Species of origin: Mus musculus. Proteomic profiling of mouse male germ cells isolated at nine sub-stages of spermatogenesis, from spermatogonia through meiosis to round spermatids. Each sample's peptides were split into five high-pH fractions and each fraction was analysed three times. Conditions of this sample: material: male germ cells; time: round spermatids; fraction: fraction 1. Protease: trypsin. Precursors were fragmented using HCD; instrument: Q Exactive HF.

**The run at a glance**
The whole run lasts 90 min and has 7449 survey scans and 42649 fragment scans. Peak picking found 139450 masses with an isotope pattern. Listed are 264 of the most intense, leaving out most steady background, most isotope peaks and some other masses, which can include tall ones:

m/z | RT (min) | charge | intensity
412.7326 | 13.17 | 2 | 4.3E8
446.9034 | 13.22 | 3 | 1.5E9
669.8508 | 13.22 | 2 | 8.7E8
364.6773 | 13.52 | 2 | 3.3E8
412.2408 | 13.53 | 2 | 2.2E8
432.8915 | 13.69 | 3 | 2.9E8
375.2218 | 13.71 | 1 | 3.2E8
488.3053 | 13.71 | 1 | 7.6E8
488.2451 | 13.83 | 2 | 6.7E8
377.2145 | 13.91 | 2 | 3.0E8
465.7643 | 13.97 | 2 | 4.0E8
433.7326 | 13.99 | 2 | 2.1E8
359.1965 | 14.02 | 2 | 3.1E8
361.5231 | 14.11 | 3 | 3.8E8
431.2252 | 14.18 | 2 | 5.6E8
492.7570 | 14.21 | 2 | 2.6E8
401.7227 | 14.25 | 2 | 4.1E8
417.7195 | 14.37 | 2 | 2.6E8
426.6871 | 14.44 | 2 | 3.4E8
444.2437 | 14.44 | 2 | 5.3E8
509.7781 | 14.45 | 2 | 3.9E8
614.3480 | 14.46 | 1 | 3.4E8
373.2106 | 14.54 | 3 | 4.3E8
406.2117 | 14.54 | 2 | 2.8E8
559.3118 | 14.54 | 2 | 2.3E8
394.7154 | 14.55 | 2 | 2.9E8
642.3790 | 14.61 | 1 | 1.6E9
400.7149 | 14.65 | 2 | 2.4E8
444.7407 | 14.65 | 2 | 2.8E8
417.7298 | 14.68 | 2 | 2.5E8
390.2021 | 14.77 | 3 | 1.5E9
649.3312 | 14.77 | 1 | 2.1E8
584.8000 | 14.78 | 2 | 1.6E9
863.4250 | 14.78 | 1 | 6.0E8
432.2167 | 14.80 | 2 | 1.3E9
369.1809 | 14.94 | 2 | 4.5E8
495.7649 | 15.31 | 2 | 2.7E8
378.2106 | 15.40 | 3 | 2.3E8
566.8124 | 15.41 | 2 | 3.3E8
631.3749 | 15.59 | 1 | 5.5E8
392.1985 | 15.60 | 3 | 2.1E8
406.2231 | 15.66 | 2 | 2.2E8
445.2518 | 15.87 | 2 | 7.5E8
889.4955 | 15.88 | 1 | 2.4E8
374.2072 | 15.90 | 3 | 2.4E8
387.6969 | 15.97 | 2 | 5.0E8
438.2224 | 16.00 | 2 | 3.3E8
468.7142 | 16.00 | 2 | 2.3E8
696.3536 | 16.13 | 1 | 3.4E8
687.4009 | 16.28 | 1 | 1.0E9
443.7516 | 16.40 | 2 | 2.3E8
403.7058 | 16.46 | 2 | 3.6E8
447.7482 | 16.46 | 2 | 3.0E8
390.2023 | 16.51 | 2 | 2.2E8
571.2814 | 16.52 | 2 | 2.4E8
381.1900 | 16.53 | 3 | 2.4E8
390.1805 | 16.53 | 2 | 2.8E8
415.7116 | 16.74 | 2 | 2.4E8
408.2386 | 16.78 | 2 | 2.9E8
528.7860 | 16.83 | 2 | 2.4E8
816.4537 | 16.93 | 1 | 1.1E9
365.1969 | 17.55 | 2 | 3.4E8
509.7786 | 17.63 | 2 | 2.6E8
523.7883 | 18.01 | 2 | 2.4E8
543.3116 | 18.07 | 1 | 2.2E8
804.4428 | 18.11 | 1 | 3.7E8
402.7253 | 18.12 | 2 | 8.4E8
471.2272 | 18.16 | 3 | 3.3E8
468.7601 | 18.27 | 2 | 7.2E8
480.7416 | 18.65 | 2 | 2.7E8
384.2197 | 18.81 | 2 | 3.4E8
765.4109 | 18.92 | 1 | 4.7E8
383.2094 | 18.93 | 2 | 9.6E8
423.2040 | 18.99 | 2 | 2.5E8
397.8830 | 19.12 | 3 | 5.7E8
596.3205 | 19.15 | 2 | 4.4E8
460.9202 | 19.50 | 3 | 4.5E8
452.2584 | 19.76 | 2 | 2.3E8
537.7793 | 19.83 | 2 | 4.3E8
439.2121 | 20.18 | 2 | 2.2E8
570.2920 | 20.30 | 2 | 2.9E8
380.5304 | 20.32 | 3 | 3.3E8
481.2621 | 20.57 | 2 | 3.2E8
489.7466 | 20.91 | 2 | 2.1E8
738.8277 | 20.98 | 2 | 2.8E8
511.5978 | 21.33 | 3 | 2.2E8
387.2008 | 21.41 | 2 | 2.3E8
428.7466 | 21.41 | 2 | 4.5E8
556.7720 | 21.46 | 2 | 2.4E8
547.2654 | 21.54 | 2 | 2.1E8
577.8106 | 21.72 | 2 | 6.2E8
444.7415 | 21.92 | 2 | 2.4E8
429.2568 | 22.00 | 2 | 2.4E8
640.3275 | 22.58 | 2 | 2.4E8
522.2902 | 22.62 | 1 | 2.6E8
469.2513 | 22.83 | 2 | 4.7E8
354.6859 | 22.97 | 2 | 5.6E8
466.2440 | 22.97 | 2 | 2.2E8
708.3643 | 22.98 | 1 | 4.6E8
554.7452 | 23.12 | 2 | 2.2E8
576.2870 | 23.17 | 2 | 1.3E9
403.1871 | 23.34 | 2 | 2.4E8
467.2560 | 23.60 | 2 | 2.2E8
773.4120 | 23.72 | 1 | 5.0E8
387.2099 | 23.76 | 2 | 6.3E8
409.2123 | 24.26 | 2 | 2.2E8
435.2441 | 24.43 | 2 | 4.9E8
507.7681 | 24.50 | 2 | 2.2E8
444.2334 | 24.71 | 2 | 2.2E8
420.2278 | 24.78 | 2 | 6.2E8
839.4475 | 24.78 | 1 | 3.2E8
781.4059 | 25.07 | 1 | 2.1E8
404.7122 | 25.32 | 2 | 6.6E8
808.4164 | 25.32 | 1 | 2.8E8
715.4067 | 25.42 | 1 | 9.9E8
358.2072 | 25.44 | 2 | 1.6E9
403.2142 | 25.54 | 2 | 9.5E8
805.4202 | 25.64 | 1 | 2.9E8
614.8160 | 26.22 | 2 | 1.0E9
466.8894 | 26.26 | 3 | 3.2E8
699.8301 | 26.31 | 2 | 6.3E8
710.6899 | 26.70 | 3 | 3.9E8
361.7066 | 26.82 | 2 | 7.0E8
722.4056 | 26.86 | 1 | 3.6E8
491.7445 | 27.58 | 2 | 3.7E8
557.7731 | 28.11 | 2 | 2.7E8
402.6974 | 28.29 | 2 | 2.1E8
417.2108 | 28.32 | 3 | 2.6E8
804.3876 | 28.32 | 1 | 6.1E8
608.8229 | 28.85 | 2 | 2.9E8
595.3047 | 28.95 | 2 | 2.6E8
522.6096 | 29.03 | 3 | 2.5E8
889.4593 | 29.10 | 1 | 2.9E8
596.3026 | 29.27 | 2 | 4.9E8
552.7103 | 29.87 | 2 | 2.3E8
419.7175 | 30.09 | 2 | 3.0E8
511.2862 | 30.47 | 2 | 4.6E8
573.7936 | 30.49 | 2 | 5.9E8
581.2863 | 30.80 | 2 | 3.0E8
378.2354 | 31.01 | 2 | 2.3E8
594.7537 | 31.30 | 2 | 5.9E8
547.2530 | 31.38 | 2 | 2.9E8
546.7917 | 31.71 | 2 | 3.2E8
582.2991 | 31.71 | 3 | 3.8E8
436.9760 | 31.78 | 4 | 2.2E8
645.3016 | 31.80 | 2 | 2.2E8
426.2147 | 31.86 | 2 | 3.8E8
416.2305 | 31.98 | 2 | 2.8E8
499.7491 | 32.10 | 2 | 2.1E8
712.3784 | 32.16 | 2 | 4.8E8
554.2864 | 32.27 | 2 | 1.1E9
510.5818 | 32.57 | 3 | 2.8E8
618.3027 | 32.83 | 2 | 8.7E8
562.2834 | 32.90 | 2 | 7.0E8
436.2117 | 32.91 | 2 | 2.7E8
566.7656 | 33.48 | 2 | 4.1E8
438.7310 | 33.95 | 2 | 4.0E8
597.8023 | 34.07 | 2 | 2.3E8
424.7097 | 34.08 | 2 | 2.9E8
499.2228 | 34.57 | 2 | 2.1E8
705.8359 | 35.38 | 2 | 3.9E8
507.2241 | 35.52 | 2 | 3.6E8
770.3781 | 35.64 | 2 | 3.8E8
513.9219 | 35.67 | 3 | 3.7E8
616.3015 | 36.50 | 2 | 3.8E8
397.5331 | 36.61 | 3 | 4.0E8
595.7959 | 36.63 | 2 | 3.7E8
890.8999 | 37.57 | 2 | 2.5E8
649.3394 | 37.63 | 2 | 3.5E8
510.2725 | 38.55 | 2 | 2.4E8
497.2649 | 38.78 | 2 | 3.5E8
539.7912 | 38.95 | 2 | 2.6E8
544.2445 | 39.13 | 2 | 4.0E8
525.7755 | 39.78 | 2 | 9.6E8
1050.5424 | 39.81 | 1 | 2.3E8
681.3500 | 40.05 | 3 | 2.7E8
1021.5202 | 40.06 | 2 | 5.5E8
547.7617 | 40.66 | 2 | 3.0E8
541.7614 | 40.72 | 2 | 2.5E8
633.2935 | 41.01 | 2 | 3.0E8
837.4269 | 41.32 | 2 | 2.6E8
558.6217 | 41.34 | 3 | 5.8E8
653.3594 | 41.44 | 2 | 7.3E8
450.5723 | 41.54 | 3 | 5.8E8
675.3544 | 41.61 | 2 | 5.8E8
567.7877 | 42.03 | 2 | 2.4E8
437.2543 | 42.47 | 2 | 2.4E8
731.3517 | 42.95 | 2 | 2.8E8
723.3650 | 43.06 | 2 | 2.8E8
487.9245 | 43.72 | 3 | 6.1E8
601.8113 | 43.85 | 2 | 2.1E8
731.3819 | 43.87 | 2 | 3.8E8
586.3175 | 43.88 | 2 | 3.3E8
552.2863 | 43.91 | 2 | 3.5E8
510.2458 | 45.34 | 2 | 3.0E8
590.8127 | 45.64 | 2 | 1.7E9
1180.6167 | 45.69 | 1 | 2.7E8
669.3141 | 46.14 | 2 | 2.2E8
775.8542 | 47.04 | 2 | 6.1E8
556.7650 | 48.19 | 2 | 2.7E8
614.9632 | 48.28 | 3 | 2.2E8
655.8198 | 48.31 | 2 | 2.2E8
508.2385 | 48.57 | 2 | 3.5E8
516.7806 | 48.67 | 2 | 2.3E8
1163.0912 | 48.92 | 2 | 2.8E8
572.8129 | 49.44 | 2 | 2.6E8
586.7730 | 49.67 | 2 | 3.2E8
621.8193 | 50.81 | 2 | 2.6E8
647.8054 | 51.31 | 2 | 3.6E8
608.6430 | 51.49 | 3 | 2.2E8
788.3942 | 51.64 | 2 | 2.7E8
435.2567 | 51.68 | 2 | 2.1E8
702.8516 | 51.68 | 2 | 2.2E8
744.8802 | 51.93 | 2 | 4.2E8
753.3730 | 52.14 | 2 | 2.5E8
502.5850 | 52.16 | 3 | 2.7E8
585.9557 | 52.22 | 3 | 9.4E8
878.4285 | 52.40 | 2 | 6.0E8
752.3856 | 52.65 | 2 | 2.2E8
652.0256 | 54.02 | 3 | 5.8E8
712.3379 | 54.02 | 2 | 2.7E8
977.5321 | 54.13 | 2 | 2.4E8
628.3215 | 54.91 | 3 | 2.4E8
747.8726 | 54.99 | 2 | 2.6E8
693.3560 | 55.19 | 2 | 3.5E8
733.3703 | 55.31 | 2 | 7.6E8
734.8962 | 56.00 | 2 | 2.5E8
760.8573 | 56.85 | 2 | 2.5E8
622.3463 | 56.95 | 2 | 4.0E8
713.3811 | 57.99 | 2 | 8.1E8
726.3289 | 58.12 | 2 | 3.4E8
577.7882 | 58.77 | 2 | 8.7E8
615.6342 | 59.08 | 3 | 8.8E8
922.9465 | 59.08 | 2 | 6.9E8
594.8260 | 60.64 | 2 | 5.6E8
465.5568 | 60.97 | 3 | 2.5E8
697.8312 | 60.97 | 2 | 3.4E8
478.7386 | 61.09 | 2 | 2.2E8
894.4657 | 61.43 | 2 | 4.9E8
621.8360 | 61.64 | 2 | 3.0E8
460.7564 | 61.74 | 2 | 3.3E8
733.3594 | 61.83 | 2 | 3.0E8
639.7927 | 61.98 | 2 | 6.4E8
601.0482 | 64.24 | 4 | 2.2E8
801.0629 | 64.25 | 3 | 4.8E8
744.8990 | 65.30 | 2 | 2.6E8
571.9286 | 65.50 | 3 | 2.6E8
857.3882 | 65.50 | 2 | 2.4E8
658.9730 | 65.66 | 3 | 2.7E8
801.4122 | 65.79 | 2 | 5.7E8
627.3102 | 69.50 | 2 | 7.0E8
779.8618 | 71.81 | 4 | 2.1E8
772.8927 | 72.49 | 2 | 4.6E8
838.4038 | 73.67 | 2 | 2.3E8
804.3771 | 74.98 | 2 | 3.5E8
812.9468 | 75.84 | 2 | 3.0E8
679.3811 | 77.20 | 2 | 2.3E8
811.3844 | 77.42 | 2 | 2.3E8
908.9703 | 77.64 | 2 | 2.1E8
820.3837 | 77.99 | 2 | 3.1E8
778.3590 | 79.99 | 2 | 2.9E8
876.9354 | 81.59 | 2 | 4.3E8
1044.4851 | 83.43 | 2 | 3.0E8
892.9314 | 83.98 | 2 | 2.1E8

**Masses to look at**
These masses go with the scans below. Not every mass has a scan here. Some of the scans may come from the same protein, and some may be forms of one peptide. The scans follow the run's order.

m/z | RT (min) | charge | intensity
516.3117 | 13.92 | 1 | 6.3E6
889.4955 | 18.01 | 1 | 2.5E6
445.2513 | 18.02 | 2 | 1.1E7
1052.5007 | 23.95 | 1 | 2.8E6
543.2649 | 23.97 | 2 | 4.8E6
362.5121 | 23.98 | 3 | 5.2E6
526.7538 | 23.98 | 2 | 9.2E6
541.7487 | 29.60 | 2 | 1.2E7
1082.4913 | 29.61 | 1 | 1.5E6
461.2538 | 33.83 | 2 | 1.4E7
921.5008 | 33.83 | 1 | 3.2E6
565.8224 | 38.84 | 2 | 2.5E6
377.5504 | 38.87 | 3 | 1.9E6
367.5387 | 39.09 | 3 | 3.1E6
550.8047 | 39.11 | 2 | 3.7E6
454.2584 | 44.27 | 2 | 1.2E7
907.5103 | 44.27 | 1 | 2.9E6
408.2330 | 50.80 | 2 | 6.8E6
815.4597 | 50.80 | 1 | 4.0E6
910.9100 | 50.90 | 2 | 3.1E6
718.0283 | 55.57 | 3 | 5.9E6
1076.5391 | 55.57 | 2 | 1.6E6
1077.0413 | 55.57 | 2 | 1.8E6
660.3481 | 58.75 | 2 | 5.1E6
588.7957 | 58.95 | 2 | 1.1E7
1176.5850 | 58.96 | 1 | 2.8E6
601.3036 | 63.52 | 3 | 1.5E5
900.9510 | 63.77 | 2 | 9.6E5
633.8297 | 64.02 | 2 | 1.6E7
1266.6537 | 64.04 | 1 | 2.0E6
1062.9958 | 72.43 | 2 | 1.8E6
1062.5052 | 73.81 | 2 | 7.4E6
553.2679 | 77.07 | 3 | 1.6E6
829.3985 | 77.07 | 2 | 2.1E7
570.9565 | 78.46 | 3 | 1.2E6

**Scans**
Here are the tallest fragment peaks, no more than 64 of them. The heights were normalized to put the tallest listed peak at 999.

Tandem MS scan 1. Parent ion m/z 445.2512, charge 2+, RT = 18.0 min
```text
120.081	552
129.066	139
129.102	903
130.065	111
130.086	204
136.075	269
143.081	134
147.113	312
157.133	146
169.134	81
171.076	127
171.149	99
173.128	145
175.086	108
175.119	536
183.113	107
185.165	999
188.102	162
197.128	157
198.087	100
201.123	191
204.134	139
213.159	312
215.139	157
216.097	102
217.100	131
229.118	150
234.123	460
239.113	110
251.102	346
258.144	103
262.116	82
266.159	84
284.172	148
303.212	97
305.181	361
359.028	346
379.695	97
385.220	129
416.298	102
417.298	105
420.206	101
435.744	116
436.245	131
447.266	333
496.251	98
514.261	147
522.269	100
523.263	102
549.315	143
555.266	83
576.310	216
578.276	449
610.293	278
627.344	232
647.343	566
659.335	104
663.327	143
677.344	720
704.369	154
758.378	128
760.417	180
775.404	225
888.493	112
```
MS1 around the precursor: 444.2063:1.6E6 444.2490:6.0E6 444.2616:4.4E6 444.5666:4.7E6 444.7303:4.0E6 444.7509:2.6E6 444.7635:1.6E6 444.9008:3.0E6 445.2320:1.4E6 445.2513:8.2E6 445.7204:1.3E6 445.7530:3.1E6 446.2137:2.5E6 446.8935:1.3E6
Fragment matches:
m/z 147.11: y1
m/z 204.13: y2
m/z 305.18: y3
m/z 420.21: y4
m/z 578.28: y6
m/z 677.34: y7
m/z 213.16: b2
m/z 129.10: y1-18
m/z 130.09: y1-17
m/z 659.34: y7-18
m/z 185.17: a2
m/z 436.25: prec-18^2+
m/z 258.14: internal-VGT
Call: VIVGTDTGK - very strong, 99%
Source protein: Cilia- and flagella-associated protein 57 (Cfap57, Q9D180)

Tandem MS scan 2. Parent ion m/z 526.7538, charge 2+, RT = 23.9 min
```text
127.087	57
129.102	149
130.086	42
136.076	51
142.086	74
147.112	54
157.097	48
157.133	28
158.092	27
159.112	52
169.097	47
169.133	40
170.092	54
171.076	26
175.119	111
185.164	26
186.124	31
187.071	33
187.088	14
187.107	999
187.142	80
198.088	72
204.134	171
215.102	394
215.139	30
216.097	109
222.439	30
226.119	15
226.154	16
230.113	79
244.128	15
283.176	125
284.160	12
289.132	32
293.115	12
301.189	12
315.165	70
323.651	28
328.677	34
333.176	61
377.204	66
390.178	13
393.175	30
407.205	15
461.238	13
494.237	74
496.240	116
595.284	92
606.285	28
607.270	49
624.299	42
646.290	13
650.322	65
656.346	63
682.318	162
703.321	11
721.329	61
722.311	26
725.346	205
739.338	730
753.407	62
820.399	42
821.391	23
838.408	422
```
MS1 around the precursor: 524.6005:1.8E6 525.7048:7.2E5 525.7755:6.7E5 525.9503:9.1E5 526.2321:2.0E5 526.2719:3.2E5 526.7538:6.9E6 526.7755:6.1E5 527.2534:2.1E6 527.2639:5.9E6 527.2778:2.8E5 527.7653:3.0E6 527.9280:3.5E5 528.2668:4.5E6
Fragment matches:
m/z 175.12: y1
m/z 407.21: y3
m/z 494.24: y4
m/z 595.28: y5
m/z 682.32: y6
m/z 739.34: y7
m/z 838.41: y8
m/z 215.10: b2
m/z 158.09: y1-17
m/z 289.13: y2-17
m/z 390.18: y3-17
m/z 721.33: y7-18
m/z 722.31: y7-17
m/z 820.40: y8-18
m/z 187.11: a2
m/z 129.10: internal-VG-28
m/z 157.10: internal-VG
m/z 226.12: internal-VGS-18
m/z 244.13: internal-VGS
Call: DVVGSTSTMR - very strong, 99%
Source protein: Cilia- and flagella-associated protein 57 (Cfap57, Q9D180)
Likely also present: GGTLTQYEGK (2+), giving y1 147.11, y2 204.13, b3 216.10, y3 333.18, y4 496.24, y5 624.30, y6 725.35

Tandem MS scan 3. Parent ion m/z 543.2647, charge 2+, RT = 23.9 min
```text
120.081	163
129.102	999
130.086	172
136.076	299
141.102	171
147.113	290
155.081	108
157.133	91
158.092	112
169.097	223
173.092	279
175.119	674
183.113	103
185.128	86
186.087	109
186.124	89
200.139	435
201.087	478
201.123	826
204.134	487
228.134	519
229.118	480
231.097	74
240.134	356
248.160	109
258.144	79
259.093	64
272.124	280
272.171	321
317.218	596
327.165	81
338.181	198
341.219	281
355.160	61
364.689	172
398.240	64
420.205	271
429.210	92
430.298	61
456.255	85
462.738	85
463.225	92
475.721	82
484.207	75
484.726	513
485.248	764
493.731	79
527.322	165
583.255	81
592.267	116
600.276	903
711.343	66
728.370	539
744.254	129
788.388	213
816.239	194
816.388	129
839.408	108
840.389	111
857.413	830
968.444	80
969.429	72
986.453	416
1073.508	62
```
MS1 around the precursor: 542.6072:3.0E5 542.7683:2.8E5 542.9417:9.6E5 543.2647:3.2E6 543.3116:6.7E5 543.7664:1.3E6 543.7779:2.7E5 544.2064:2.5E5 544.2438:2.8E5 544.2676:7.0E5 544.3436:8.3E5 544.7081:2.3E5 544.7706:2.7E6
Fragment matches:
m/z 175.12: y1
m/z 338.18: y2
m/z 485.25: y3
m/z 600.28: y4
m/z 728.37: y5
m/z 364.69: y5^2+
m/z 857.41: y6
m/z 429.21: y6^2+
m/z 986.45: y7
m/z 493.73: y7^2+
m/z 229.12: b2
m/z 158.09: y1-17
m/z 583.26: y4-17
m/z 711.34: y5-17
m/z 839.41: y6-18
m/z 840.39: y6-17
m/z 420.21: y6-18^2+
m/z 968.44: y7-18
m/z 969.43: y7-17
m/z 484.73: y7-18^2+
m/z 201.12: a2
m/z 231.10: internal-EE-28
m/z 240.13: internal-EK-18
m/z 258.14: internal-EK
m/z 259.09: internal-EE
m/z 120.08: imm F
m/z 136.08: imm Y
Call: VEEKDFYR - very strong, 99%
Source protein: Cilia- and flagella-associated protein 57 (Cfap57, Q9D180)

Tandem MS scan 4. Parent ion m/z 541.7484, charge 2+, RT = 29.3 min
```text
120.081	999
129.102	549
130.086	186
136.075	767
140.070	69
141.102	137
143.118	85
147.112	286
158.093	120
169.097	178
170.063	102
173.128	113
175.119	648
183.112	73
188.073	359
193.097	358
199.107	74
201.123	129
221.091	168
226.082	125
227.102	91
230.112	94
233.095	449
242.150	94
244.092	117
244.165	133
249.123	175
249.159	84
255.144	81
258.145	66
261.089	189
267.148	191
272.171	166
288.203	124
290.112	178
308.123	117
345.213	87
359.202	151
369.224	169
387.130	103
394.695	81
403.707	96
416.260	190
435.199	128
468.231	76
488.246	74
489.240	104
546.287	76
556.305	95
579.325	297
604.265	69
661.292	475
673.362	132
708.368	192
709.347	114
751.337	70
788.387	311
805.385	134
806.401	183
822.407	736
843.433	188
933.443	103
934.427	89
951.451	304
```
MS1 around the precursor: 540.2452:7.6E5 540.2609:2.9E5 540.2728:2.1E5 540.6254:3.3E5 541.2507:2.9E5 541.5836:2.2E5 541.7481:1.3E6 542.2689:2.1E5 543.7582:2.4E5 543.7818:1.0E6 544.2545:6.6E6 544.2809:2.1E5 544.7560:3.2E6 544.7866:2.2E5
Fragment matches:
m/z 175.12: y1
m/z 288.20: y2
m/z 416.26: y3
m/z 579.33: y4
m/z 708.37: y5
m/z 822.41: y6
m/z 951.45: y7
m/z 261.09: b2
m/z 158.09: y1-17
m/z 805.39: y6-17
m/z 933.44: y7-18
m/z 934.43: y7-17
m/z 233.10: a2
m/z 136.08: imm Y
Call: MENEYQLR - very strong, 99%
Source protein: Cilia- and flagella-associated protein 57 (Cfap57, Q9D180)

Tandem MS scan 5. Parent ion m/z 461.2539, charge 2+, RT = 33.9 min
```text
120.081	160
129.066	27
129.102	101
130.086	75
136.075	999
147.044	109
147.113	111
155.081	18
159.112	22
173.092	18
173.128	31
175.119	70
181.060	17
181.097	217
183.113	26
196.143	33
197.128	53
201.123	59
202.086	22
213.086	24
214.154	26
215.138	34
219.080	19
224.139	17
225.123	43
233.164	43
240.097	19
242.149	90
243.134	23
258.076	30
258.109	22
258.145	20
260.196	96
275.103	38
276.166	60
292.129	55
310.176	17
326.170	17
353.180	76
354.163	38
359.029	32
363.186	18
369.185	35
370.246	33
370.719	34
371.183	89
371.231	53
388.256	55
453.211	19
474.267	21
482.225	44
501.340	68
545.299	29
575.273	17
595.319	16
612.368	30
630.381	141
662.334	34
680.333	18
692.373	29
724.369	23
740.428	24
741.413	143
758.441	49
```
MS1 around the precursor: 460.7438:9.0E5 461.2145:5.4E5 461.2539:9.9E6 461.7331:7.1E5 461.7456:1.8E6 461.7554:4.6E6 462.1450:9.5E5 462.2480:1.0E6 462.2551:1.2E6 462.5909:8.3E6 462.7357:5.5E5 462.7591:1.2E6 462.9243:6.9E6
Fragment matches:
m/z 147.11: y1
m/z 260.20: y2
m/z 388.26: y3
m/z 501.34: y4
m/z 630.38: y5
m/z 758.44: y6
m/z 292.13: b2
m/z 129.10: y1-18
m/z 130.09: y1-17
m/z 370.25: y3-18
m/z 371.23: y3-17
m/z 612.37: y5-18
m/z 740.43: y6-18
m/z 741.41: y6-17
m/z 370.72: y6-18^2+
m/z 275.10: b2-17
m/z 214.15: internal-LQ-28
m/z 215.14: internal-EL-28
m/z 225.12: internal-EL-18
m/z 240.10: internal-QE-18
m/z 242.15: internal-LQ
m/z 243.13: internal-EL
m/z 258.11: internal-QE
m/z 136.08: imm Y
Call: YQELQLK - very strong, 99%
Source protein: Cilia- and flagella-associated protein 57 (Cfap57, Q9D180)

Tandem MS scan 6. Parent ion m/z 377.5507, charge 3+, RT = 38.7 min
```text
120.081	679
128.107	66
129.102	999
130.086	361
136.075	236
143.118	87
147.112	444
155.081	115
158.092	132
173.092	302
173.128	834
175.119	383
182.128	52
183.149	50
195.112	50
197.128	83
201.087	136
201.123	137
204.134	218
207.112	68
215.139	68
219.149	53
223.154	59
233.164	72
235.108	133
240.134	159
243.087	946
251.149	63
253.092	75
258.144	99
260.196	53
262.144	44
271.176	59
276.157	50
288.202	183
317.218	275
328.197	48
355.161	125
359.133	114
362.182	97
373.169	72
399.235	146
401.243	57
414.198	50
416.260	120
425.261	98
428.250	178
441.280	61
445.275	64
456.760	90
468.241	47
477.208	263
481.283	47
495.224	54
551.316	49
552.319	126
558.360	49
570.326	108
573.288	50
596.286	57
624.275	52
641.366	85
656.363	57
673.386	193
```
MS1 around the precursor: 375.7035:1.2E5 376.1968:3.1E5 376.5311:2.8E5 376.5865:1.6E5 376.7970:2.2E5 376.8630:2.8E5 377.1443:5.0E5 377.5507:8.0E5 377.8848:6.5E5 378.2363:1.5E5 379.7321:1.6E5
Fragment matches:
m/z 147.11: y1
m/z 260.20: y2
m/z 317.22: y3
m/z 445.28: y4
m/z 558.36: y5
m/z 673.39: y6
m/z 401.24: y7^2+
m/z 201.12: b2
m/z 573.29: b5
m/z 129.10: y1-18
m/z 130.09: y1-17
m/z 428.25: y4-17
m/z 656.36: y6-17
m/z 456.76: y8-18^2+
m/z 173.13: a2
m/z 355.16: internal-EKD-18
m/z 373.17: internal-EKD
m/z 414.20: internal-DIQG
Call: SLEKDIQGLK - very strong, 99%
Source protein: Cilia- and flagella-associated protein 57 (Cfap57, Q9D180)

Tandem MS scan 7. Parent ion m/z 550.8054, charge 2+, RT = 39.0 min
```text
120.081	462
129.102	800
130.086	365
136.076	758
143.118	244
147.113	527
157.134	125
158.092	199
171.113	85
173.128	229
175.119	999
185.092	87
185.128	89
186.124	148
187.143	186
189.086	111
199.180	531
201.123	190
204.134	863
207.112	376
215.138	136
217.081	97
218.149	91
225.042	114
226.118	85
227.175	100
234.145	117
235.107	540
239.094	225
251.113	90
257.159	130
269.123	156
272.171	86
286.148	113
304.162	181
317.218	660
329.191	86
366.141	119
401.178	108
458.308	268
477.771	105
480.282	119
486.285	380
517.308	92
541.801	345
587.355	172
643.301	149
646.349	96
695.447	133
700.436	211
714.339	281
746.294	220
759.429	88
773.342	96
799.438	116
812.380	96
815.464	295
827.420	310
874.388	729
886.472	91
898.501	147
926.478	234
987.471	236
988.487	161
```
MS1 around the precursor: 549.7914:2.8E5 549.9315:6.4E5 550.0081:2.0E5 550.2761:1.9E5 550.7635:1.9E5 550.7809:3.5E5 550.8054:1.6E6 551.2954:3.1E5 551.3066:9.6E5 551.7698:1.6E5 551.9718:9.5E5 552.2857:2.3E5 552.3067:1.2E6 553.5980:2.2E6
Fragment matches:
m/z 175.12: y1
m/z 458.31: y4
m/z 587.36: y5
m/z 700.44: y6
m/z 815.46: y7
m/z 486.29: y8^2+
m/z 286.15: b2
m/z 401.18: b3
m/z 643.30: b5
m/z 714.34: b6
m/z 827.42: b7
m/z 926.48: b8
m/z 158.09: y1-17
m/z 257.16: y2-17
m/z 477.77: y8-17^2+
m/z 269.12: b2-17
m/z 898.50: a8
m/z 541.80: prec-18^2+
Call: ERDLEALVR - very strong, 99%
Source protein: Cilia- and flagella-associated protein 57 (Cfap57, Q9D180)

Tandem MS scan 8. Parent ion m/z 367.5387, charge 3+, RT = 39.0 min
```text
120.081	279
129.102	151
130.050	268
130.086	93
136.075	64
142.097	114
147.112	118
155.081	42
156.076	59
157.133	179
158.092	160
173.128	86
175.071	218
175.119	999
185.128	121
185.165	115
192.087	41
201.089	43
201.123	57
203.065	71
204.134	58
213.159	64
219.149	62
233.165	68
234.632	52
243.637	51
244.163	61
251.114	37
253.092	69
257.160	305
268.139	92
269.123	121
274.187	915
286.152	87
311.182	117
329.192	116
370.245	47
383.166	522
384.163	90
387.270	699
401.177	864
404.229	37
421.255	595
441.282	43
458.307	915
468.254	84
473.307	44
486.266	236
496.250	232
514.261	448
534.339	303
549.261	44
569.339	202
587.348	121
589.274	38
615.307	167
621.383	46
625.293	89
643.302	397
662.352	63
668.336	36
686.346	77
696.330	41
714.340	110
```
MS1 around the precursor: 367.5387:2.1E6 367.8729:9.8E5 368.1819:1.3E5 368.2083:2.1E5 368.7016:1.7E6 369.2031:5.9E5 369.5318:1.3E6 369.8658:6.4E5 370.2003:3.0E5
The same neutral mass as scan 7, in a different charge state and at about the same time. The peaks in common include that scan's b2, b3, b5, b6, y1, y4 and y5.
Fragment matches:
m/z 175.12: y1
m/z 274.19: y2
m/z 387.27: y3
m/z 458.31: y4
m/z 587.35: y5
m/z 286.15: b2
m/z 401.18: b3
m/z 514.26: b4
m/z 643.30: b5
m/z 714.34: b6
m/z 158.09: y1-17
m/z 257.16: y2-17
m/z 370.25: y3-17
m/z 441.28: y4-17
m/z 569.34: y5-18
m/z 268.14: b2-18
m/z 269.12: b2-17
m/z 383.17: b3-18
m/z 192.09: b3-18^2+
m/z 496.25: b4-18
m/z 625.29: b5-18
m/z 696.33: b6-18
m/z 486.27: a4
m/z 615.31: a5
m/z 686.35: a6
m/z 157.13: internal-AL-28
m/z 185.13: internal-AL
m/z 185.17: internal-LV-28
m/z 213.16: internal-LV
Call: ERDLEALVR - very strong, 99%
Source protein: Cilia- and flagella-associated protein 57 (Cfap57, Q9D180)

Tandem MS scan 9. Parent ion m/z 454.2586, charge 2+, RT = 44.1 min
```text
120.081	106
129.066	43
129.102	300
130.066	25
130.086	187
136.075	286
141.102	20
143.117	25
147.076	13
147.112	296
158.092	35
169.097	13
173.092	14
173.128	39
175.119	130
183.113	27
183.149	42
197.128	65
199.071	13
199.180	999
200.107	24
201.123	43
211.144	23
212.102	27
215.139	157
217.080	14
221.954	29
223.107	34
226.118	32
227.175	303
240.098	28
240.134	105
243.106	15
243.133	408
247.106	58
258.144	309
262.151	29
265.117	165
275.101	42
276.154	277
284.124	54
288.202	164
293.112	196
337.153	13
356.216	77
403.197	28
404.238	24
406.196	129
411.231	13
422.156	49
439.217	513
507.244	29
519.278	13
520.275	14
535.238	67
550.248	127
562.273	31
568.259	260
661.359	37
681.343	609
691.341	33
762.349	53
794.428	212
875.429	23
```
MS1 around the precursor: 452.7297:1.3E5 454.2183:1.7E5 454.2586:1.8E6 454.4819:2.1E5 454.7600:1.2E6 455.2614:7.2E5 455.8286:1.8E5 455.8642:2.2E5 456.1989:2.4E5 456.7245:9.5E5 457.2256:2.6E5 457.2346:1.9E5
Fragment matches:
m/z 147.11: y1
m/z 276.15: y2
m/z 439.22: y3
m/z 568.26: y4
m/z 681.34: y5
m/z 794.43: y6
m/z 227.18: b2
m/z 129.10: y1-18
m/z 130.09: y1-17
m/z 258.14: y2-18
m/z 550.25: y4-18
m/z 199.18: a2
m/z 215.14: internal-LE-28
m/z 243.13: internal-LE
m/z 265.12: internal-EY-28
m/z 275.10: internal-EY-18
m/z 293.11: internal-EY
m/z 356.22: internal-LLE
m/z 406.20: internal-LEY
m/z 422.16: internal-EYE
m/z 519.28: internal-LLEY
m/z 535.24: internal-LEYE
m/z 136.08: imm Y
Call: LLLEYEK - very strong, 99%
Source protein: Cilia- and flagella-associated protein 57 (Cfap57, Q9D180)

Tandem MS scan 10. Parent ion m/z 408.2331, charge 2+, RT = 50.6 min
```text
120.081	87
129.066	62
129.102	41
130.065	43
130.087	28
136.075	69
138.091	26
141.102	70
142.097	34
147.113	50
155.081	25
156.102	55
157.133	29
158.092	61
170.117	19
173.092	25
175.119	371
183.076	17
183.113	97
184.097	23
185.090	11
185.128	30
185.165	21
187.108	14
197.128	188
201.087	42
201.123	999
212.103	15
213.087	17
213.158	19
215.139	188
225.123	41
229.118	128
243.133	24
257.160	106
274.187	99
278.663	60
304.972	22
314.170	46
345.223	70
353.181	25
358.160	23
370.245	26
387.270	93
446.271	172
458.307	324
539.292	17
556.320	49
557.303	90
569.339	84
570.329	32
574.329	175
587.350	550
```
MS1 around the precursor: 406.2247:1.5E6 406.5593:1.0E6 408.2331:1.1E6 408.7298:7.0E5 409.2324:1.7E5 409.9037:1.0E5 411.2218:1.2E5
Against scan 8, this peptide measures about 285.14 Da lighter. The peaks in common include that scan's y1, y2, y3, y4 and y5. Moved by the same mass: that scan's b4 to 229.12 (b2 here), b5 to 358.16 (b3 here).
Fragment matches:
m/z 175.12: y1
m/z 274.19: y2
m/z 387.27: y3
m/z 458.31: y4
m/z 587.35: y5
m/z 229.12: b2
m/z 358.16: b3
m/z 158.09: y1-17
m/z 257.16: y2-17
m/z 370.25: y3-17
m/z 569.34: y5-18
m/z 570.33: y5-17
m/z 201.12: a2
m/z 157.13: internal-AL-28
m/z 173.09: internal-EA-28
m/z 183.08: internal-EA-18
m/z 185.13: internal-AL
m/z 185.17: internal-LV-28
m/z 201.09: internal-EA
m/z 213.16: internal-LV
m/z 215.14: internal-LE-28
m/z 225.12: internal-LE-18
m/z 243.13: internal-LE
m/z 314.17: internal-LEA
Call: DLEALVR - strong, 95%
Source protein: Cilia- and flagella-associated protein 57 (Cfap57, Q9D180)

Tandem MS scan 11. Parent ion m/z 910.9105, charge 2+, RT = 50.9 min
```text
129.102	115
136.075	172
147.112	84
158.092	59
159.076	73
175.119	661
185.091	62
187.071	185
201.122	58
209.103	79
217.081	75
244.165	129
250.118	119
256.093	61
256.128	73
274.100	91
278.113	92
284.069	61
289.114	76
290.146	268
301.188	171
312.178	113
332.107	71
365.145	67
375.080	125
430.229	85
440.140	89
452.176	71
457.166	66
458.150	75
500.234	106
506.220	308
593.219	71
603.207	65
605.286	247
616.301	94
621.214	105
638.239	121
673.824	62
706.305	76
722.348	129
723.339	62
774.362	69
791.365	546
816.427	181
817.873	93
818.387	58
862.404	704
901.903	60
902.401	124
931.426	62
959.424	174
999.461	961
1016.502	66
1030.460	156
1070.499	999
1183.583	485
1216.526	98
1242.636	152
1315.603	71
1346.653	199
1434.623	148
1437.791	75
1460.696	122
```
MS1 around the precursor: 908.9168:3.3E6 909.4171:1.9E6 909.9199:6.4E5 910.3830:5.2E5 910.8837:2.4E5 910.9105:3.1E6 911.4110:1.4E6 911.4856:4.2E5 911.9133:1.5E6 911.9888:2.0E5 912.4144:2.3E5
Fragment matches:
m/z 175.12: y1
m/z 290.15: y2
m/z 506.22: y4
m/z 605.29: y5
m/z 791.37: y6
m/z 862.40: y7
m/z 999.46: y8
m/z 500.23: y8^2+
m/z 1070.50: y9
m/z 1183.58: y10
m/z 1346.65: y11
m/z 673.82: y11^2+
m/z 1460.70: y12
m/z 774.36: y13^2+
m/z 817.87: y14^2+
m/z 187.07: b2
m/z 274.10: b3
m/z 638.24: b6
m/z 959.42: b9
m/z 1030.46: b10
m/z 1216.53: b11
m/z 1315.60: b12
m/z 158.09: y1-17
m/z 256.09: b3-18
m/z 457.17: b5-18
m/z 458.15: b5-17
m/z 621.21: b6-17
m/z 159.08: a2
m/z 931.43: a9
m/z 901.90: prec-18^2+
m/z 902.40: prec-17^2+
m/z 209.10: internal-AH
m/z 217.08: internal-ES
m/z 250.12: internal-NY-28
m/z 278.11: internal-NY
m/z 289.11: internal-SSN
m/z 332.11: internal-SED
m/z 365.15: internal-SNY
m/z 452.18: internal-SSNY
m/z 136.08: imm Y
Call: GESSNYLAHAWVSEDR - very strong, 99%
Source protein: Cilia- and flagella-associated protein 57 (Cfap57, Q9D180)

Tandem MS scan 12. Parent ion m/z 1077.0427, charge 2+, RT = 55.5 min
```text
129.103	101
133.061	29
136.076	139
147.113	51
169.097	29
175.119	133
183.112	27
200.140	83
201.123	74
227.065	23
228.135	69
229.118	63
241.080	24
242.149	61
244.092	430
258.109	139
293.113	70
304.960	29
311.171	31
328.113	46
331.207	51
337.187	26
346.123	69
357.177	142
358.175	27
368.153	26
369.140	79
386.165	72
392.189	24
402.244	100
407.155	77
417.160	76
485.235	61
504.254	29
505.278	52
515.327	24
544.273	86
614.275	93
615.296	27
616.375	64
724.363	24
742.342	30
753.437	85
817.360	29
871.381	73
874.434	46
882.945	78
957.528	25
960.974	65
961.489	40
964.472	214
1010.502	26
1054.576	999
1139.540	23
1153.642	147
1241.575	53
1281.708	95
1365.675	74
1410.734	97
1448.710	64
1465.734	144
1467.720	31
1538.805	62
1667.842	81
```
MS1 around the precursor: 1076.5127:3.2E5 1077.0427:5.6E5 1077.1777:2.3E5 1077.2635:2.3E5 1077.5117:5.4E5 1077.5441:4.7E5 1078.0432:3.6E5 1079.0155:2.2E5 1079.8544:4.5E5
Fragment matches:
m/z 175.12: y1
m/z 331.21: y3
m/z 402.24: y4
m/z 515.33: y5
m/z 616.38: y6
m/z 753.44: y7
m/z 957.53: y9
m/z 1054.58: y10
m/z 1153.64: y11
m/z 1281.71: y12
m/z 1410.73: y13
m/z 1538.81: y14
m/z 1667.84: y15
m/z 244.09: b2
m/z 357.18: b3
m/z 485.24: b4
m/z 614.28: b5
m/z 742.34: b6
m/z 871.38: b7
m/z 1010.50: y18-17^2+
m/z 227.07: b2-17
m/z 200.14: internal-QV-28
m/z 228.14: internal-QV
m/z 242.15: internal-QI
m/z 258.11: internal-QE
m/z 368.15: internal-QEQ-18
m/z 386.17: internal-QEQ
Call: DQIQEQEQVPGFHTIAGVR at M+1 - very strong, 99%
Source protein: Cilia- and flagella-associated protein 57 (Cfap57, Q9D180)

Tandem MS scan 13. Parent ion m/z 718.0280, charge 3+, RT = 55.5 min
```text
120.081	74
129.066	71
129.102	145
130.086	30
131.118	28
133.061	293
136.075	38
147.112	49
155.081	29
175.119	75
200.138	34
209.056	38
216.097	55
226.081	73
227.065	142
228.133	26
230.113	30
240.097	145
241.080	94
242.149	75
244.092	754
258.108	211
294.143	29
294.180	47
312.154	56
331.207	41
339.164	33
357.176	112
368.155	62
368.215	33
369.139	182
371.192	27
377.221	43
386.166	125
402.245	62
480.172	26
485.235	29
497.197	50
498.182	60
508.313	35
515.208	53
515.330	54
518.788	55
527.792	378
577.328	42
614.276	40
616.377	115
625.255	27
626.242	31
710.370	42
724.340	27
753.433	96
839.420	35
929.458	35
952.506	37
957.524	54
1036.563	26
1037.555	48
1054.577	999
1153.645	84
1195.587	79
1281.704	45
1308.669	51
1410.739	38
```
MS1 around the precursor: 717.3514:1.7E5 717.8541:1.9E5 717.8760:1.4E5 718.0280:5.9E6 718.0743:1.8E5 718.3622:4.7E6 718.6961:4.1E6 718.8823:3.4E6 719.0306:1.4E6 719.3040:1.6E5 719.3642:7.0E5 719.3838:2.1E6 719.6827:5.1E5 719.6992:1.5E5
Fragment matches:
m/z 175.12: y1
m/z 331.21: y3
m/z 402.25: y4
m/z 515.33: y5
m/z 616.38: y6
m/z 753.43: y7
m/z 377.22: y7^2+
m/z 957.52: y9
m/z 1054.58: y10
m/z 527.79: y10^2+
m/z 1153.65: y11
m/z 577.33: y11^2+
m/z 1281.70: y12
m/z 1410.74: y13
m/z 244.09: b2
m/z 357.18: b3
m/z 485.24: b4
m/z 614.28: b5
m/z 368.22: y7-18^2+
m/z 1036.56: y10-18
m/z 1037.56: y10-17
m/z 518.79: y10-18^2+
m/z 226.08: b2-18
m/z 227.07: b2-17
m/z 339.16: b3-18
m/z 216.10: a2
m/z 129.07: internal-AG
m/z 155.08: internal-PG
m/z 200.14: internal-QV-28
m/z 228.13: internal-QV
m/z 230.11: internal-QE-28
m/z 240.10: internal-QE-18
m/z 242.15: internal-QI
m/z 258.11: internal-QE
m/z 368.16: internal-QEQ-18
m/z 371.19: internal-IQE
m/z 386.17: internal-QEQ
m/z 515.21: internal-QEQE
m/z 120.08: imm F
Call: DQIQEQEQVPGFHTIAGVR - very strong, 99%
Source protein: Cilia- and flagella-associated protein 57 (Cfap57, Q9D180)
Likely also present: KLNELESDLTFK (2+), giving y1 147.11, y2 294.18, y4 508.31, y6 710.37, b8 929.46, y10 1195.59, y11 1308.67

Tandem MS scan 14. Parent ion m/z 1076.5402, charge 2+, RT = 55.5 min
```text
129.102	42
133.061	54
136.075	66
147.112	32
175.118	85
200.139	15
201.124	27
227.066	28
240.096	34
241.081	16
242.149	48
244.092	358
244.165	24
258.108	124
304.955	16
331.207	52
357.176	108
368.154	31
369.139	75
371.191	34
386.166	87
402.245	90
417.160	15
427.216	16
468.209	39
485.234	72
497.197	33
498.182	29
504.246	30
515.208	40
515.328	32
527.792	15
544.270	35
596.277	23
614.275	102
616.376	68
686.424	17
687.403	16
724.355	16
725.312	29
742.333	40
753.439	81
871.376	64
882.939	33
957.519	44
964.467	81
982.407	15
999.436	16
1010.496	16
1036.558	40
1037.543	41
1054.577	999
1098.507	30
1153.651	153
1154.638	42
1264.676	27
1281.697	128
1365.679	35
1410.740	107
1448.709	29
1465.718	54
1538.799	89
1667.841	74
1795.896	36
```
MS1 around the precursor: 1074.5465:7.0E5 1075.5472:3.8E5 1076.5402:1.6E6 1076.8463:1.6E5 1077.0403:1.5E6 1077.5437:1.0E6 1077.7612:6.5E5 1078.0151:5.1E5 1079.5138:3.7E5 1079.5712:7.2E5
The same neutral mass as scan 13, in a different charge state and at about the same time. Recurring here: that scan's y6, y7, y9, y10, y10^2+, y11, y12 and y13.
Fragment matches:
m/z 175.12: y1
m/z 331.21: y3
m/z 402.25: y4
m/z 515.33: y5
m/z 616.38: y6
m/z 753.44: y7
m/z 957.52: y9
m/z 1054.58: y10
m/z 527.79: y10^2+
m/z 1153.65: y11
m/z 1281.70: y12
m/z 1410.74: y13
m/z 1538.80: y14
m/z 1667.84: y15
m/z 1795.90: y16
m/z 244.09: b2
m/z 357.18: b3
m/z 485.23: b4
m/z 614.28: b5
m/z 742.33: b6
m/z 871.38: b7
m/z 999.44: b8
m/z 1098.51: b9
m/z 1036.56: y10-18
m/z 1037.54: y10-17
m/z 1264.68: y12-17
m/z 227.07: b2-17
m/z 468.21: b4-17
m/z 725.31: b6-17
m/z 982.41: b8-17
m/z 240.10: internal-QE-18
m/z 242.15: internal-QI
m/z 258.11: internal-QE
m/z 368.15: internal-QEQ-18
m/z 371.19: internal-IQE
m/z 386.17: internal-QEQ
m/z 515.21: internal-QEQE
Call: DQIQEQEQVPGFHTIAGVR - very strong, 99%
Source protein: Cilia- and flagella-associated protein 57 (Cfap57, Q9D180)

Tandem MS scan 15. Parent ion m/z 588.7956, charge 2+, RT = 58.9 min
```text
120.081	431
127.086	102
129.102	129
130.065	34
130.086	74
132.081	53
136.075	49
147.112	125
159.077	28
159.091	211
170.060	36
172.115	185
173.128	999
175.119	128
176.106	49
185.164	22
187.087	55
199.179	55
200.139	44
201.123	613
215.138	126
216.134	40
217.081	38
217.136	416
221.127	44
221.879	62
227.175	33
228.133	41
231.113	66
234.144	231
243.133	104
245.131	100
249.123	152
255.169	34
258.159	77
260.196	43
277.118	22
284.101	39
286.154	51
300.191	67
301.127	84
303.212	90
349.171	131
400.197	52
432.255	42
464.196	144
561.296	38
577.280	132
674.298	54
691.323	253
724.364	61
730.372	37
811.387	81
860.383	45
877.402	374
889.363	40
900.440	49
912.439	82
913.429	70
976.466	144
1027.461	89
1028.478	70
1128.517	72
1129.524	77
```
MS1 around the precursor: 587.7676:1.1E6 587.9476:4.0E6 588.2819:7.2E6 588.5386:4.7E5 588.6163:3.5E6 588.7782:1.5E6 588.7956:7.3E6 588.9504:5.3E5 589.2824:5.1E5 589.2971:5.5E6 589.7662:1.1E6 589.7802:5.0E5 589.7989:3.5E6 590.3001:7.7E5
Fragment matches:
m/z 147.11: y1
m/z 234.14: y2
m/z 349.17: y3
m/z 464.20: y4
m/z 577.28: y5
m/z 691.32: y6
m/z 877.40: y7
m/z 976.47: y8
m/z 201.12: b2
m/z 300.19: b3
m/z 129.10: y1-18
m/z 130.09: y1-17
m/z 216.13: y2-18
m/z 674.30: y6-17
m/z 860.38: y7-17
m/z 173.13: a2
m/z 200.14: internal-NL-28
m/z 228.13: internal-NL
m/z 258.16: internal-VW-28
m/z 286.15: internal-VW
m/z 301.13: internal-WN
m/z 400.20: internal-VWN
m/z 159.09: imm W
Call: SLVWNLDDSK - very strong, 99%
Source protein: Cilia- and flagella-associated protein 57 (Cfap57, Q9D180)
Likely also present: MLLEFTDTSYEEKR (3+), giving y1 175.12, b2 245.13, y2 303.21, y3 432.26, y4 561.30, y5 724.36, y6 811.39, y7 912.44, y8 1027.46, y9 1128.52

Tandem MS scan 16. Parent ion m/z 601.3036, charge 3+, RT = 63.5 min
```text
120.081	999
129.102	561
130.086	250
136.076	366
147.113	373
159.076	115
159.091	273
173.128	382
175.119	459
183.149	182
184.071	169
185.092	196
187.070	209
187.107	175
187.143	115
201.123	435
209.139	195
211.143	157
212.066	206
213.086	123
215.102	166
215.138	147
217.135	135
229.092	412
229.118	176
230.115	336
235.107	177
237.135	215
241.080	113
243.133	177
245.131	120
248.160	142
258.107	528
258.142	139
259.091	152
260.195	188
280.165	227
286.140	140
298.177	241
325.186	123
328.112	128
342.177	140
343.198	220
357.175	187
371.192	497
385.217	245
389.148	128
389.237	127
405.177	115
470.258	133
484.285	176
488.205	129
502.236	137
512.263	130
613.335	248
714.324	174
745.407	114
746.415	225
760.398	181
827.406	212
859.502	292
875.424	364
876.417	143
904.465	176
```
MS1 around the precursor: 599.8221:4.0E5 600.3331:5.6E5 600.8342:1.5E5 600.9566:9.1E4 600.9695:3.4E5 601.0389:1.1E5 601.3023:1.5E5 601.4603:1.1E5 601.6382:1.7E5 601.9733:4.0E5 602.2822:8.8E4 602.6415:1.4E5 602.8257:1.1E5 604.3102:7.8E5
Fragment matches:
m/z 147.11: y1
m/z 248.16: y2
m/z 385.22: y3
m/z 484.29: y4
m/z 613.34: y5
m/z 760.40: y6
m/z 875.42: y7
m/z 211.14: b2
m/z 298.18: b3
m/z 827.41: b8
m/z 129.10: y1-18
m/z 130.09: y1-17
m/z 280.17: b3-18
m/z 183.15: a2
m/z 120.08: imm F
Call: LPSIVDSDVDFEVHTK at M+1 - very strong, 99%
Source protein: Cilia- and flagella-associated protein 57 (Cfap57, Q9D180)

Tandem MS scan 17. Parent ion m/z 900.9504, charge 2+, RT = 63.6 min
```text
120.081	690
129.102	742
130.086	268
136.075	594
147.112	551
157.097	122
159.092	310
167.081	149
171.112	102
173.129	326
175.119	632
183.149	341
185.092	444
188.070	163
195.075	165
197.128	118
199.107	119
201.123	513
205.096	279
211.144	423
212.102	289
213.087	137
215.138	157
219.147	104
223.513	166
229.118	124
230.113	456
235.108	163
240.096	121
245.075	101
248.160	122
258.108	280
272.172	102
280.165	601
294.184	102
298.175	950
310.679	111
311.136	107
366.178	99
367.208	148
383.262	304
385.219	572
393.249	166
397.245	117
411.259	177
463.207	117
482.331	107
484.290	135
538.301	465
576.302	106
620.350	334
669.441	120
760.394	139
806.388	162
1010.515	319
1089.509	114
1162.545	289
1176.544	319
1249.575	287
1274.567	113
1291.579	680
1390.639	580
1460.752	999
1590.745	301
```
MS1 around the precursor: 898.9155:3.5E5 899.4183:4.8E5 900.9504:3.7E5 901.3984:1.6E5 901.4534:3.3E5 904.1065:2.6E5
Fragment matches:
m/z 147.11: y1
m/z 248.16: y2
m/z 385.22: y3
m/z 484.29: y4
m/z 760.39: y6
m/z 1089.51: y9
m/z 1176.54: y10
m/z 1291.58: y11
m/z 1390.64: y12
m/z 1590.75: y14
m/z 211.14: b2
m/z 298.18: b3
m/z 411.26: b4
m/z 129.10: y1-18
m/z 130.09: y1-17
m/z 367.21: y3-18
m/z 1274.57: y11-17
m/z 280.17: b3-18
m/z 393.25: b4-18
m/z 183.15: a2
m/z 383.26: a4
m/z 366.18: internal-EVH
m/z 397.25: internal-PSIV
m/z 120.08: imm F
Call: LPSIVDSDVDFEVHTK - very strong, 99%
Source protein: Cilia- and flagella-associated protein 57 (Cfap57, Q9D180)

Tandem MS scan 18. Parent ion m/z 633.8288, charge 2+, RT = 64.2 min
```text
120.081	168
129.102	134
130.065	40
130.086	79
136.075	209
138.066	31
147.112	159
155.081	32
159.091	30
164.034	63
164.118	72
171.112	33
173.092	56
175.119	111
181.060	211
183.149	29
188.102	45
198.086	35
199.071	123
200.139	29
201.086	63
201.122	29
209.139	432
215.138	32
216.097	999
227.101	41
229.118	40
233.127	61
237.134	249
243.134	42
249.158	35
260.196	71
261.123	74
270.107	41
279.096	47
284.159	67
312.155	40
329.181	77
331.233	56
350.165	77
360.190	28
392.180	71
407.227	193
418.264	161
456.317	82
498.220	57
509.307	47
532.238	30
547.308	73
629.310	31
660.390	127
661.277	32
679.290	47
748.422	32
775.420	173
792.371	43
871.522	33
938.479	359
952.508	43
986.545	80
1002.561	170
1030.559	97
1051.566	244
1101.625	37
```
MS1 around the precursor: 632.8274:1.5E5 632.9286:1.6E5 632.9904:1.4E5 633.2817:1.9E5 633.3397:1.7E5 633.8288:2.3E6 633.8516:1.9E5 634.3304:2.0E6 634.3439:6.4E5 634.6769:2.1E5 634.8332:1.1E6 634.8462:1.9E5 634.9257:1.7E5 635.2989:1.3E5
Fragment matches:
m/z 147.11: y1
m/z 260.20: y2
m/z 331.23: y3
m/z 418.26: y4
m/z 547.31: y5
m/z 660.39: y6
m/z 775.42: y7
m/z 938.48: y8
m/z 1051.57: y9
m/z 216.10: b2
m/z 329.18: b3
m/z 129.10: y1-18
m/z 130.09: y1-17
m/z 198.09: b2-18
m/z 199.07: b2-17
m/z 312.16: b3-17
m/z 188.10: a2
m/z 201.12: internal-DL-28
m/z 215.14: internal-LE-28
m/z 229.12: internal-DL
m/z 243.13: internal-LE
m/z 279.10: internal-YD
m/z 392.18: internal-IYD
m/z 136.08: imm Y
Call: SQIYDLESALK - very strong, 99%
Source protein: Cilia- and flagella-associated protein 57 (Cfap57, Q9D180)

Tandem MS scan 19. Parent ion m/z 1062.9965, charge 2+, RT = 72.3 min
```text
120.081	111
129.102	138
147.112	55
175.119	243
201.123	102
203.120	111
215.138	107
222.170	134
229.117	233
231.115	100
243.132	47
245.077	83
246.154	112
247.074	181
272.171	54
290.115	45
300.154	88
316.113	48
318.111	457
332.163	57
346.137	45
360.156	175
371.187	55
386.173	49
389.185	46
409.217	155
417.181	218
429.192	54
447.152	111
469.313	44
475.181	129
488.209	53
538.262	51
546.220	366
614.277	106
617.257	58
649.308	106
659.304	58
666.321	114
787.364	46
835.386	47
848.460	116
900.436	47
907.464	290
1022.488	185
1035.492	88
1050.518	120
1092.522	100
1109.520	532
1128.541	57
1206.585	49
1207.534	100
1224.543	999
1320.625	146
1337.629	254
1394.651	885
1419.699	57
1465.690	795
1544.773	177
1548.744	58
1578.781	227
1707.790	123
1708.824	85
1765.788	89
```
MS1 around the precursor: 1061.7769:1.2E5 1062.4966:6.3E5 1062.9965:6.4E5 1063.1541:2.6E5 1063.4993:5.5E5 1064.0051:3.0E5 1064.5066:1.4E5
Fragment matches:
m/z 175.12: y1
m/z 246.15: y2
m/z 409.22: y3
m/z 538.26: y4
m/z 666.32: y5
m/z 907.46: y7
m/z 1022.49: y8
m/z 1109.52: y9
m/z 1224.54: y10
m/z 1337.63: y11
m/z 1394.65: y12
m/z 1465.69: y13
m/z 1578.78: y14
m/z 1707.79: y15
m/z 318.11: b3
m/z 417.18: b4
m/z 546.22: b5
m/z 659.30: b6
m/z 787.36: b8
m/z 900.44: b9
m/z 1207.53: y10-17
m/z 290.12: a3
m/z 389.19: a4
m/z 201.12: internal-VE-28
m/z 203.12: internal-MV-28
m/z 215.14: internal-EI-28
m/z 229.12: internal-VE
m/z 231.12: internal-MV
m/z 243.13: internal-EI
m/z 247.07: internal-DM
m/z 360.16: internal-MVE
m/z 475.18: internal-DMVE
Call: ADMVEIAGLN(deam)SDLQQEYAR at M+1 - strong, 90%
Source protein: Cilia- and flagella-associated protein 57 (Cfap57, Q9D180)

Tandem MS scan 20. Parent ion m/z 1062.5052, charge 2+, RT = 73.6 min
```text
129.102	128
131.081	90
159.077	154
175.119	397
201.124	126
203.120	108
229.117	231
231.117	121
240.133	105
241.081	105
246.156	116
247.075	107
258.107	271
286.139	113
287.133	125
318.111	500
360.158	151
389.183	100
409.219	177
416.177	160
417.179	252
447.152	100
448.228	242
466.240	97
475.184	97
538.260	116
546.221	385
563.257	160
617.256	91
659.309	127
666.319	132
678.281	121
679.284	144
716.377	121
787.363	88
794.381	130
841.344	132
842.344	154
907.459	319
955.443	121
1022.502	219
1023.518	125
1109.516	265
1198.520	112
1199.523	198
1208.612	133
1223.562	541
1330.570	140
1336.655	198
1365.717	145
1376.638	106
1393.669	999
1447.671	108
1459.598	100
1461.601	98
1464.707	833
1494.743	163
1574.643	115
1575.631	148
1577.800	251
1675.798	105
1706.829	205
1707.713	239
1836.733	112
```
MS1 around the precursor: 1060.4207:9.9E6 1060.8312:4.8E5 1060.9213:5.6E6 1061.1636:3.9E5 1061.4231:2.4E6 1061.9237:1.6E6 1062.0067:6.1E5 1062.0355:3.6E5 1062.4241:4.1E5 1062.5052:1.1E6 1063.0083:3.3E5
Fragment matches:
m/z 175.12: y1
m/z 246.16: y2
m/z 409.22: y3
m/z 538.26: y4
m/z 666.32: y5
m/z 794.38: y6
m/z 907.46: y7
m/z 1109.52: y9
m/z 1223.56: y10
m/z 1336.66: y11
m/z 1393.67: y12
m/z 1464.71: y13
m/z 1577.80: y14
m/z 1706.83: y15
m/z 318.11: b3
m/z 417.18: b4
m/z 546.22: b5
m/z 659.31: b6
m/z 787.36: b8
m/z 1376.64: y12-17
m/z 1447.67: y13-17
m/z 1199.52: b12-17
m/z 159.08: a2
m/z 389.18: a4
m/z 201.12: internal-VE-28
m/z 203.12: internal-MV-28
m/z 229.12: internal-VE
m/z 231.12: internal-MV
m/z 247.08: internal-DM
m/z 258.11: internal-QE
m/z 360.16: internal-MVE
m/z 475.18: internal-DMVE
Call: ADMVEIAGLNSDLQQEYAR at M+1 - very strong, 99%
Source protein: Cilia- and flagella-associated protein 57 (Cfap57, Q9D180)

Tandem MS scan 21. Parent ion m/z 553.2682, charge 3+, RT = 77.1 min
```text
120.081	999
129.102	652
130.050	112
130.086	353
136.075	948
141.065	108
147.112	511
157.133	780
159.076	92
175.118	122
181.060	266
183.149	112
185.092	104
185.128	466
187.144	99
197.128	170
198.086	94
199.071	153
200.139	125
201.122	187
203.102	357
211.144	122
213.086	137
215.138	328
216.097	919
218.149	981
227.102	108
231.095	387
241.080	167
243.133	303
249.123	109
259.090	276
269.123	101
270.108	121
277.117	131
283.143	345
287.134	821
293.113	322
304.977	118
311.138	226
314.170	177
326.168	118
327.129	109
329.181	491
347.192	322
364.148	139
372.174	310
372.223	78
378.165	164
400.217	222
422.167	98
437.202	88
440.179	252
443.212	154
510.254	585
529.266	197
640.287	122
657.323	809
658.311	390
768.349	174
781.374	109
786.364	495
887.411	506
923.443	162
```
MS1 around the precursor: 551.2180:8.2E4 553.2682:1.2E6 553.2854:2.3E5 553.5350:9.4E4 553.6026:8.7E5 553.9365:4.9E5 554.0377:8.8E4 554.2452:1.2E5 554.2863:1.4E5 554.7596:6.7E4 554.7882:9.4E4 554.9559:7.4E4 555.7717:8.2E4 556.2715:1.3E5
Fragment matches:
m/z 147.11: y1
m/z 218.15: y2
m/z 347.19: y3
m/z 510.25: y4
m/z 657.32: y5
m/z 786.36: y6
m/z 887.41: y7
m/z 216.10: b2
m/z 287.13: b3
m/z 400.22: b4
m/z 529.27: b5
m/z 129.10: y1-18
m/z 130.09: y1-17
m/z 200.14: y2-18
m/z 201.12: y2-17
m/z 329.18: y3-18
m/z 768.35: y6-18
m/z 198.09: b2-18
m/z 199.07: b2-17
m/z 269.12: b3-18
m/z 270.11: b3-17
m/z 640.29: b6-18
m/z 372.22: a4
m/z 157.13: internal-AL-28
m/z 185.13: internal-AL
m/z 187.14: internal-LT-28
m/z 197.13: internal-LT-18
m/z 203.10: internal-TE-28
m/z 213.09: internal-TE-18
m/z 215.14: internal-LT
m/z 231.10: internal-TE
m/z 241.08: internal-EE-18
m/z 243.13: internal-LE
m/z 249.12: internal-EF-28
m/z 259.09: internal-EE
m/z 277.12: internal-EF
m/z 283.14: internal-FY-28
m/z 293.11: internal-YE
m/z 311.14: internal-FY
m/z 314.17: internal-ALE
m/z 364.15: internal-YEA
m/z 372.17: internal-LEE
m/z 378.17: internal-TEF
m/z 422.17: internal-EFY-18
m/z 440.18: internal-EFY
m/z 443.21: internal-ALEE
m/z 120.08: imm F
m/z 136.08: imm Y
Call: SQALEELTEFYEAK - very strong, 99%
Source protein: Cilia- and flagella-associated protein 57 (Cfap57, Q9D180)

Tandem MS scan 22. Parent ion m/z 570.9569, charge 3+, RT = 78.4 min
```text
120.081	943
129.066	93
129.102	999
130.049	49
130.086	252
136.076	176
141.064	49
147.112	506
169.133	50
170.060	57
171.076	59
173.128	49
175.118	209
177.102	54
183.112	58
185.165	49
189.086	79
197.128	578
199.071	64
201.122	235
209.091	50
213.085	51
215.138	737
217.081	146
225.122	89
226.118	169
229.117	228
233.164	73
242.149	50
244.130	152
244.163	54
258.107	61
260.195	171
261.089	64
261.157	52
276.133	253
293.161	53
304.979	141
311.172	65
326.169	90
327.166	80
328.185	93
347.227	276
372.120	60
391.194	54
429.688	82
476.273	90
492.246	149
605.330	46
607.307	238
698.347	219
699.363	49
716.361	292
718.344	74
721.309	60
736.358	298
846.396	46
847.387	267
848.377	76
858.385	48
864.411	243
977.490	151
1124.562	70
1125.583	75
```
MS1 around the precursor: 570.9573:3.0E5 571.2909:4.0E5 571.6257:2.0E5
Fragment matches:
m/z 147.11: y1
m/z 260.20: y2
m/z 347.23: y3
m/z 476.27: y4
m/z 607.31: y5
m/z 736.36: y6
m/z 864.41: y7
m/z 977.49: y8
m/z 1124.56: y9
m/z 129.10: y1-18
m/z 130.09: y1-17
m/z 718.34: y6-18
m/z 846.40: y7-18
m/z 847.39: y7-17
m/z 225.12: b2-18
m/z 326.17: b3-18
m/z 716.36: b6-18
m/z 215.14: a2
m/z 173.13: internal-SL-28
m/z 183.11: internal-SL-18
m/z 189.09: internal-TD-28
m/z 199.07: internal-TD-18
m/z 201.12: internal-SL
m/z 217.08: internal-TD
m/z 233.16: internal-FI-28
m/z 242.15: internal-IQ
m/z 244.13: internal-DK
m/z 258.11: internal-QE
m/z 261.09: internal-EM
m/z 261.16: internal-FI
m/z 391.19: internal-DKF
m/z 492.25: internal-TDKF
m/z 120.08: imm F
Call: ELTDKFIQEMESLK - very strong, 99%
Source protein: Cilia- and flagella-associated protein 57 (Cfap57, Q9D180)

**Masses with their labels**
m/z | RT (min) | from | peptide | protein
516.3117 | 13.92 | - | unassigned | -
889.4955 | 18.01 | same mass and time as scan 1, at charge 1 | VIVGTDTGK | Cfap57
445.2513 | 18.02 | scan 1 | VIVGTDTGK | Cfap57
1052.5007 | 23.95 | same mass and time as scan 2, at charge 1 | DVVGSTSTMR | Cfap57
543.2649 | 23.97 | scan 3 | VEEKDFYR | Cfap57
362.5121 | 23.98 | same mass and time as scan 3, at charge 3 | VEEKDFYR | Cfap57
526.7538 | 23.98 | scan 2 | DVVGSTSTMR | Cfap57
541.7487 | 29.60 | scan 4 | MENEYQLR | Cfap57
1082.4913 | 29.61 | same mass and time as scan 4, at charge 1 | MENEYQLR | Cfap57
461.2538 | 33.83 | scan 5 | YQELQLK | Cfap57
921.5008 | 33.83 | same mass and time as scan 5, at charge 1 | YQELQLK | Cfap57
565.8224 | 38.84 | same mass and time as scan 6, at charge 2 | SLEKDIQGLK | Cfap57
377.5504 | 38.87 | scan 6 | SLEKDIQGLK | Cfap57
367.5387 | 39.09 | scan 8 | ERDLEALVR | Cfap57
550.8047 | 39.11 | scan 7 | ERDLEALVR | Cfap57
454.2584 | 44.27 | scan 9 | LLLEYEK | Cfap57
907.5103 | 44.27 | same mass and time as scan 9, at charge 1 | LLLEYEK | Cfap57
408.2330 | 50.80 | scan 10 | DLEALVR | Cfap57
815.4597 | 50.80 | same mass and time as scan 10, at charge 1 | DLEALVR | Cfap57
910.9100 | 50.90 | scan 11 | GESSNYLAHAWVSEDR | Cfap57
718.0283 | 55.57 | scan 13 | DQIQEQEQVPGFHTIAGVR | Cfap57
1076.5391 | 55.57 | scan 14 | DQIQEQEQVPGFHTIAGVR | Cfap57
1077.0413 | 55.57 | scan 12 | DQIQEQEQVPGFHTIAGVR at M+1 | Cfap57
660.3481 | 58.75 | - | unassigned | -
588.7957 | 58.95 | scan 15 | SLVWNLDDSK | Cfap57
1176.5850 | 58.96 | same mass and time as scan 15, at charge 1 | SLVWNLDDSK | Cfap57
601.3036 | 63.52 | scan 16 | LPSIVDSDVDFEVHTK at M+1 | Cfap57
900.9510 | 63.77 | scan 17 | LPSIVDSDVDFEVHTK | Cfap57
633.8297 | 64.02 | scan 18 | SQIYDLESALK | Cfap57
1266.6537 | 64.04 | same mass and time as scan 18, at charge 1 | SQIYDLESALK | Cfap57
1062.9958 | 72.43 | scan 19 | ADMVEIAGLN(deam)SDLQQEYAR at M+1 | Cfap57
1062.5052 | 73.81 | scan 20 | ADMVEIAGLNSDLQQEYAR at M+1 | Cfap57
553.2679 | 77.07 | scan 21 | SQALEELTEFYEAK | Cfap57
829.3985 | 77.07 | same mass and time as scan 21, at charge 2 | SQALEELTEFYEAK | Cfap57
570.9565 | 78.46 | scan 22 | ELTDKFIQEMESLK | Cfap57

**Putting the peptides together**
- Scans 1, 2, 3, 4, 5, 6, 7, 8, 9, 10, 11, 12, 13, 14, 15, 16, 17, 18, 19, 20, 21 and 22: 17 peptides of Cilia- and flagella-associated protein 57 (Cfap57, Q9D180). These scans cover residues 195-219, 309-316, 516-525, 712-719, 731-744, 787-800, 820-833, 932-941, 1042-1050, 1084-1102, 1155-1165, 1183-1192 and 1215-1249 of its 1249 residues.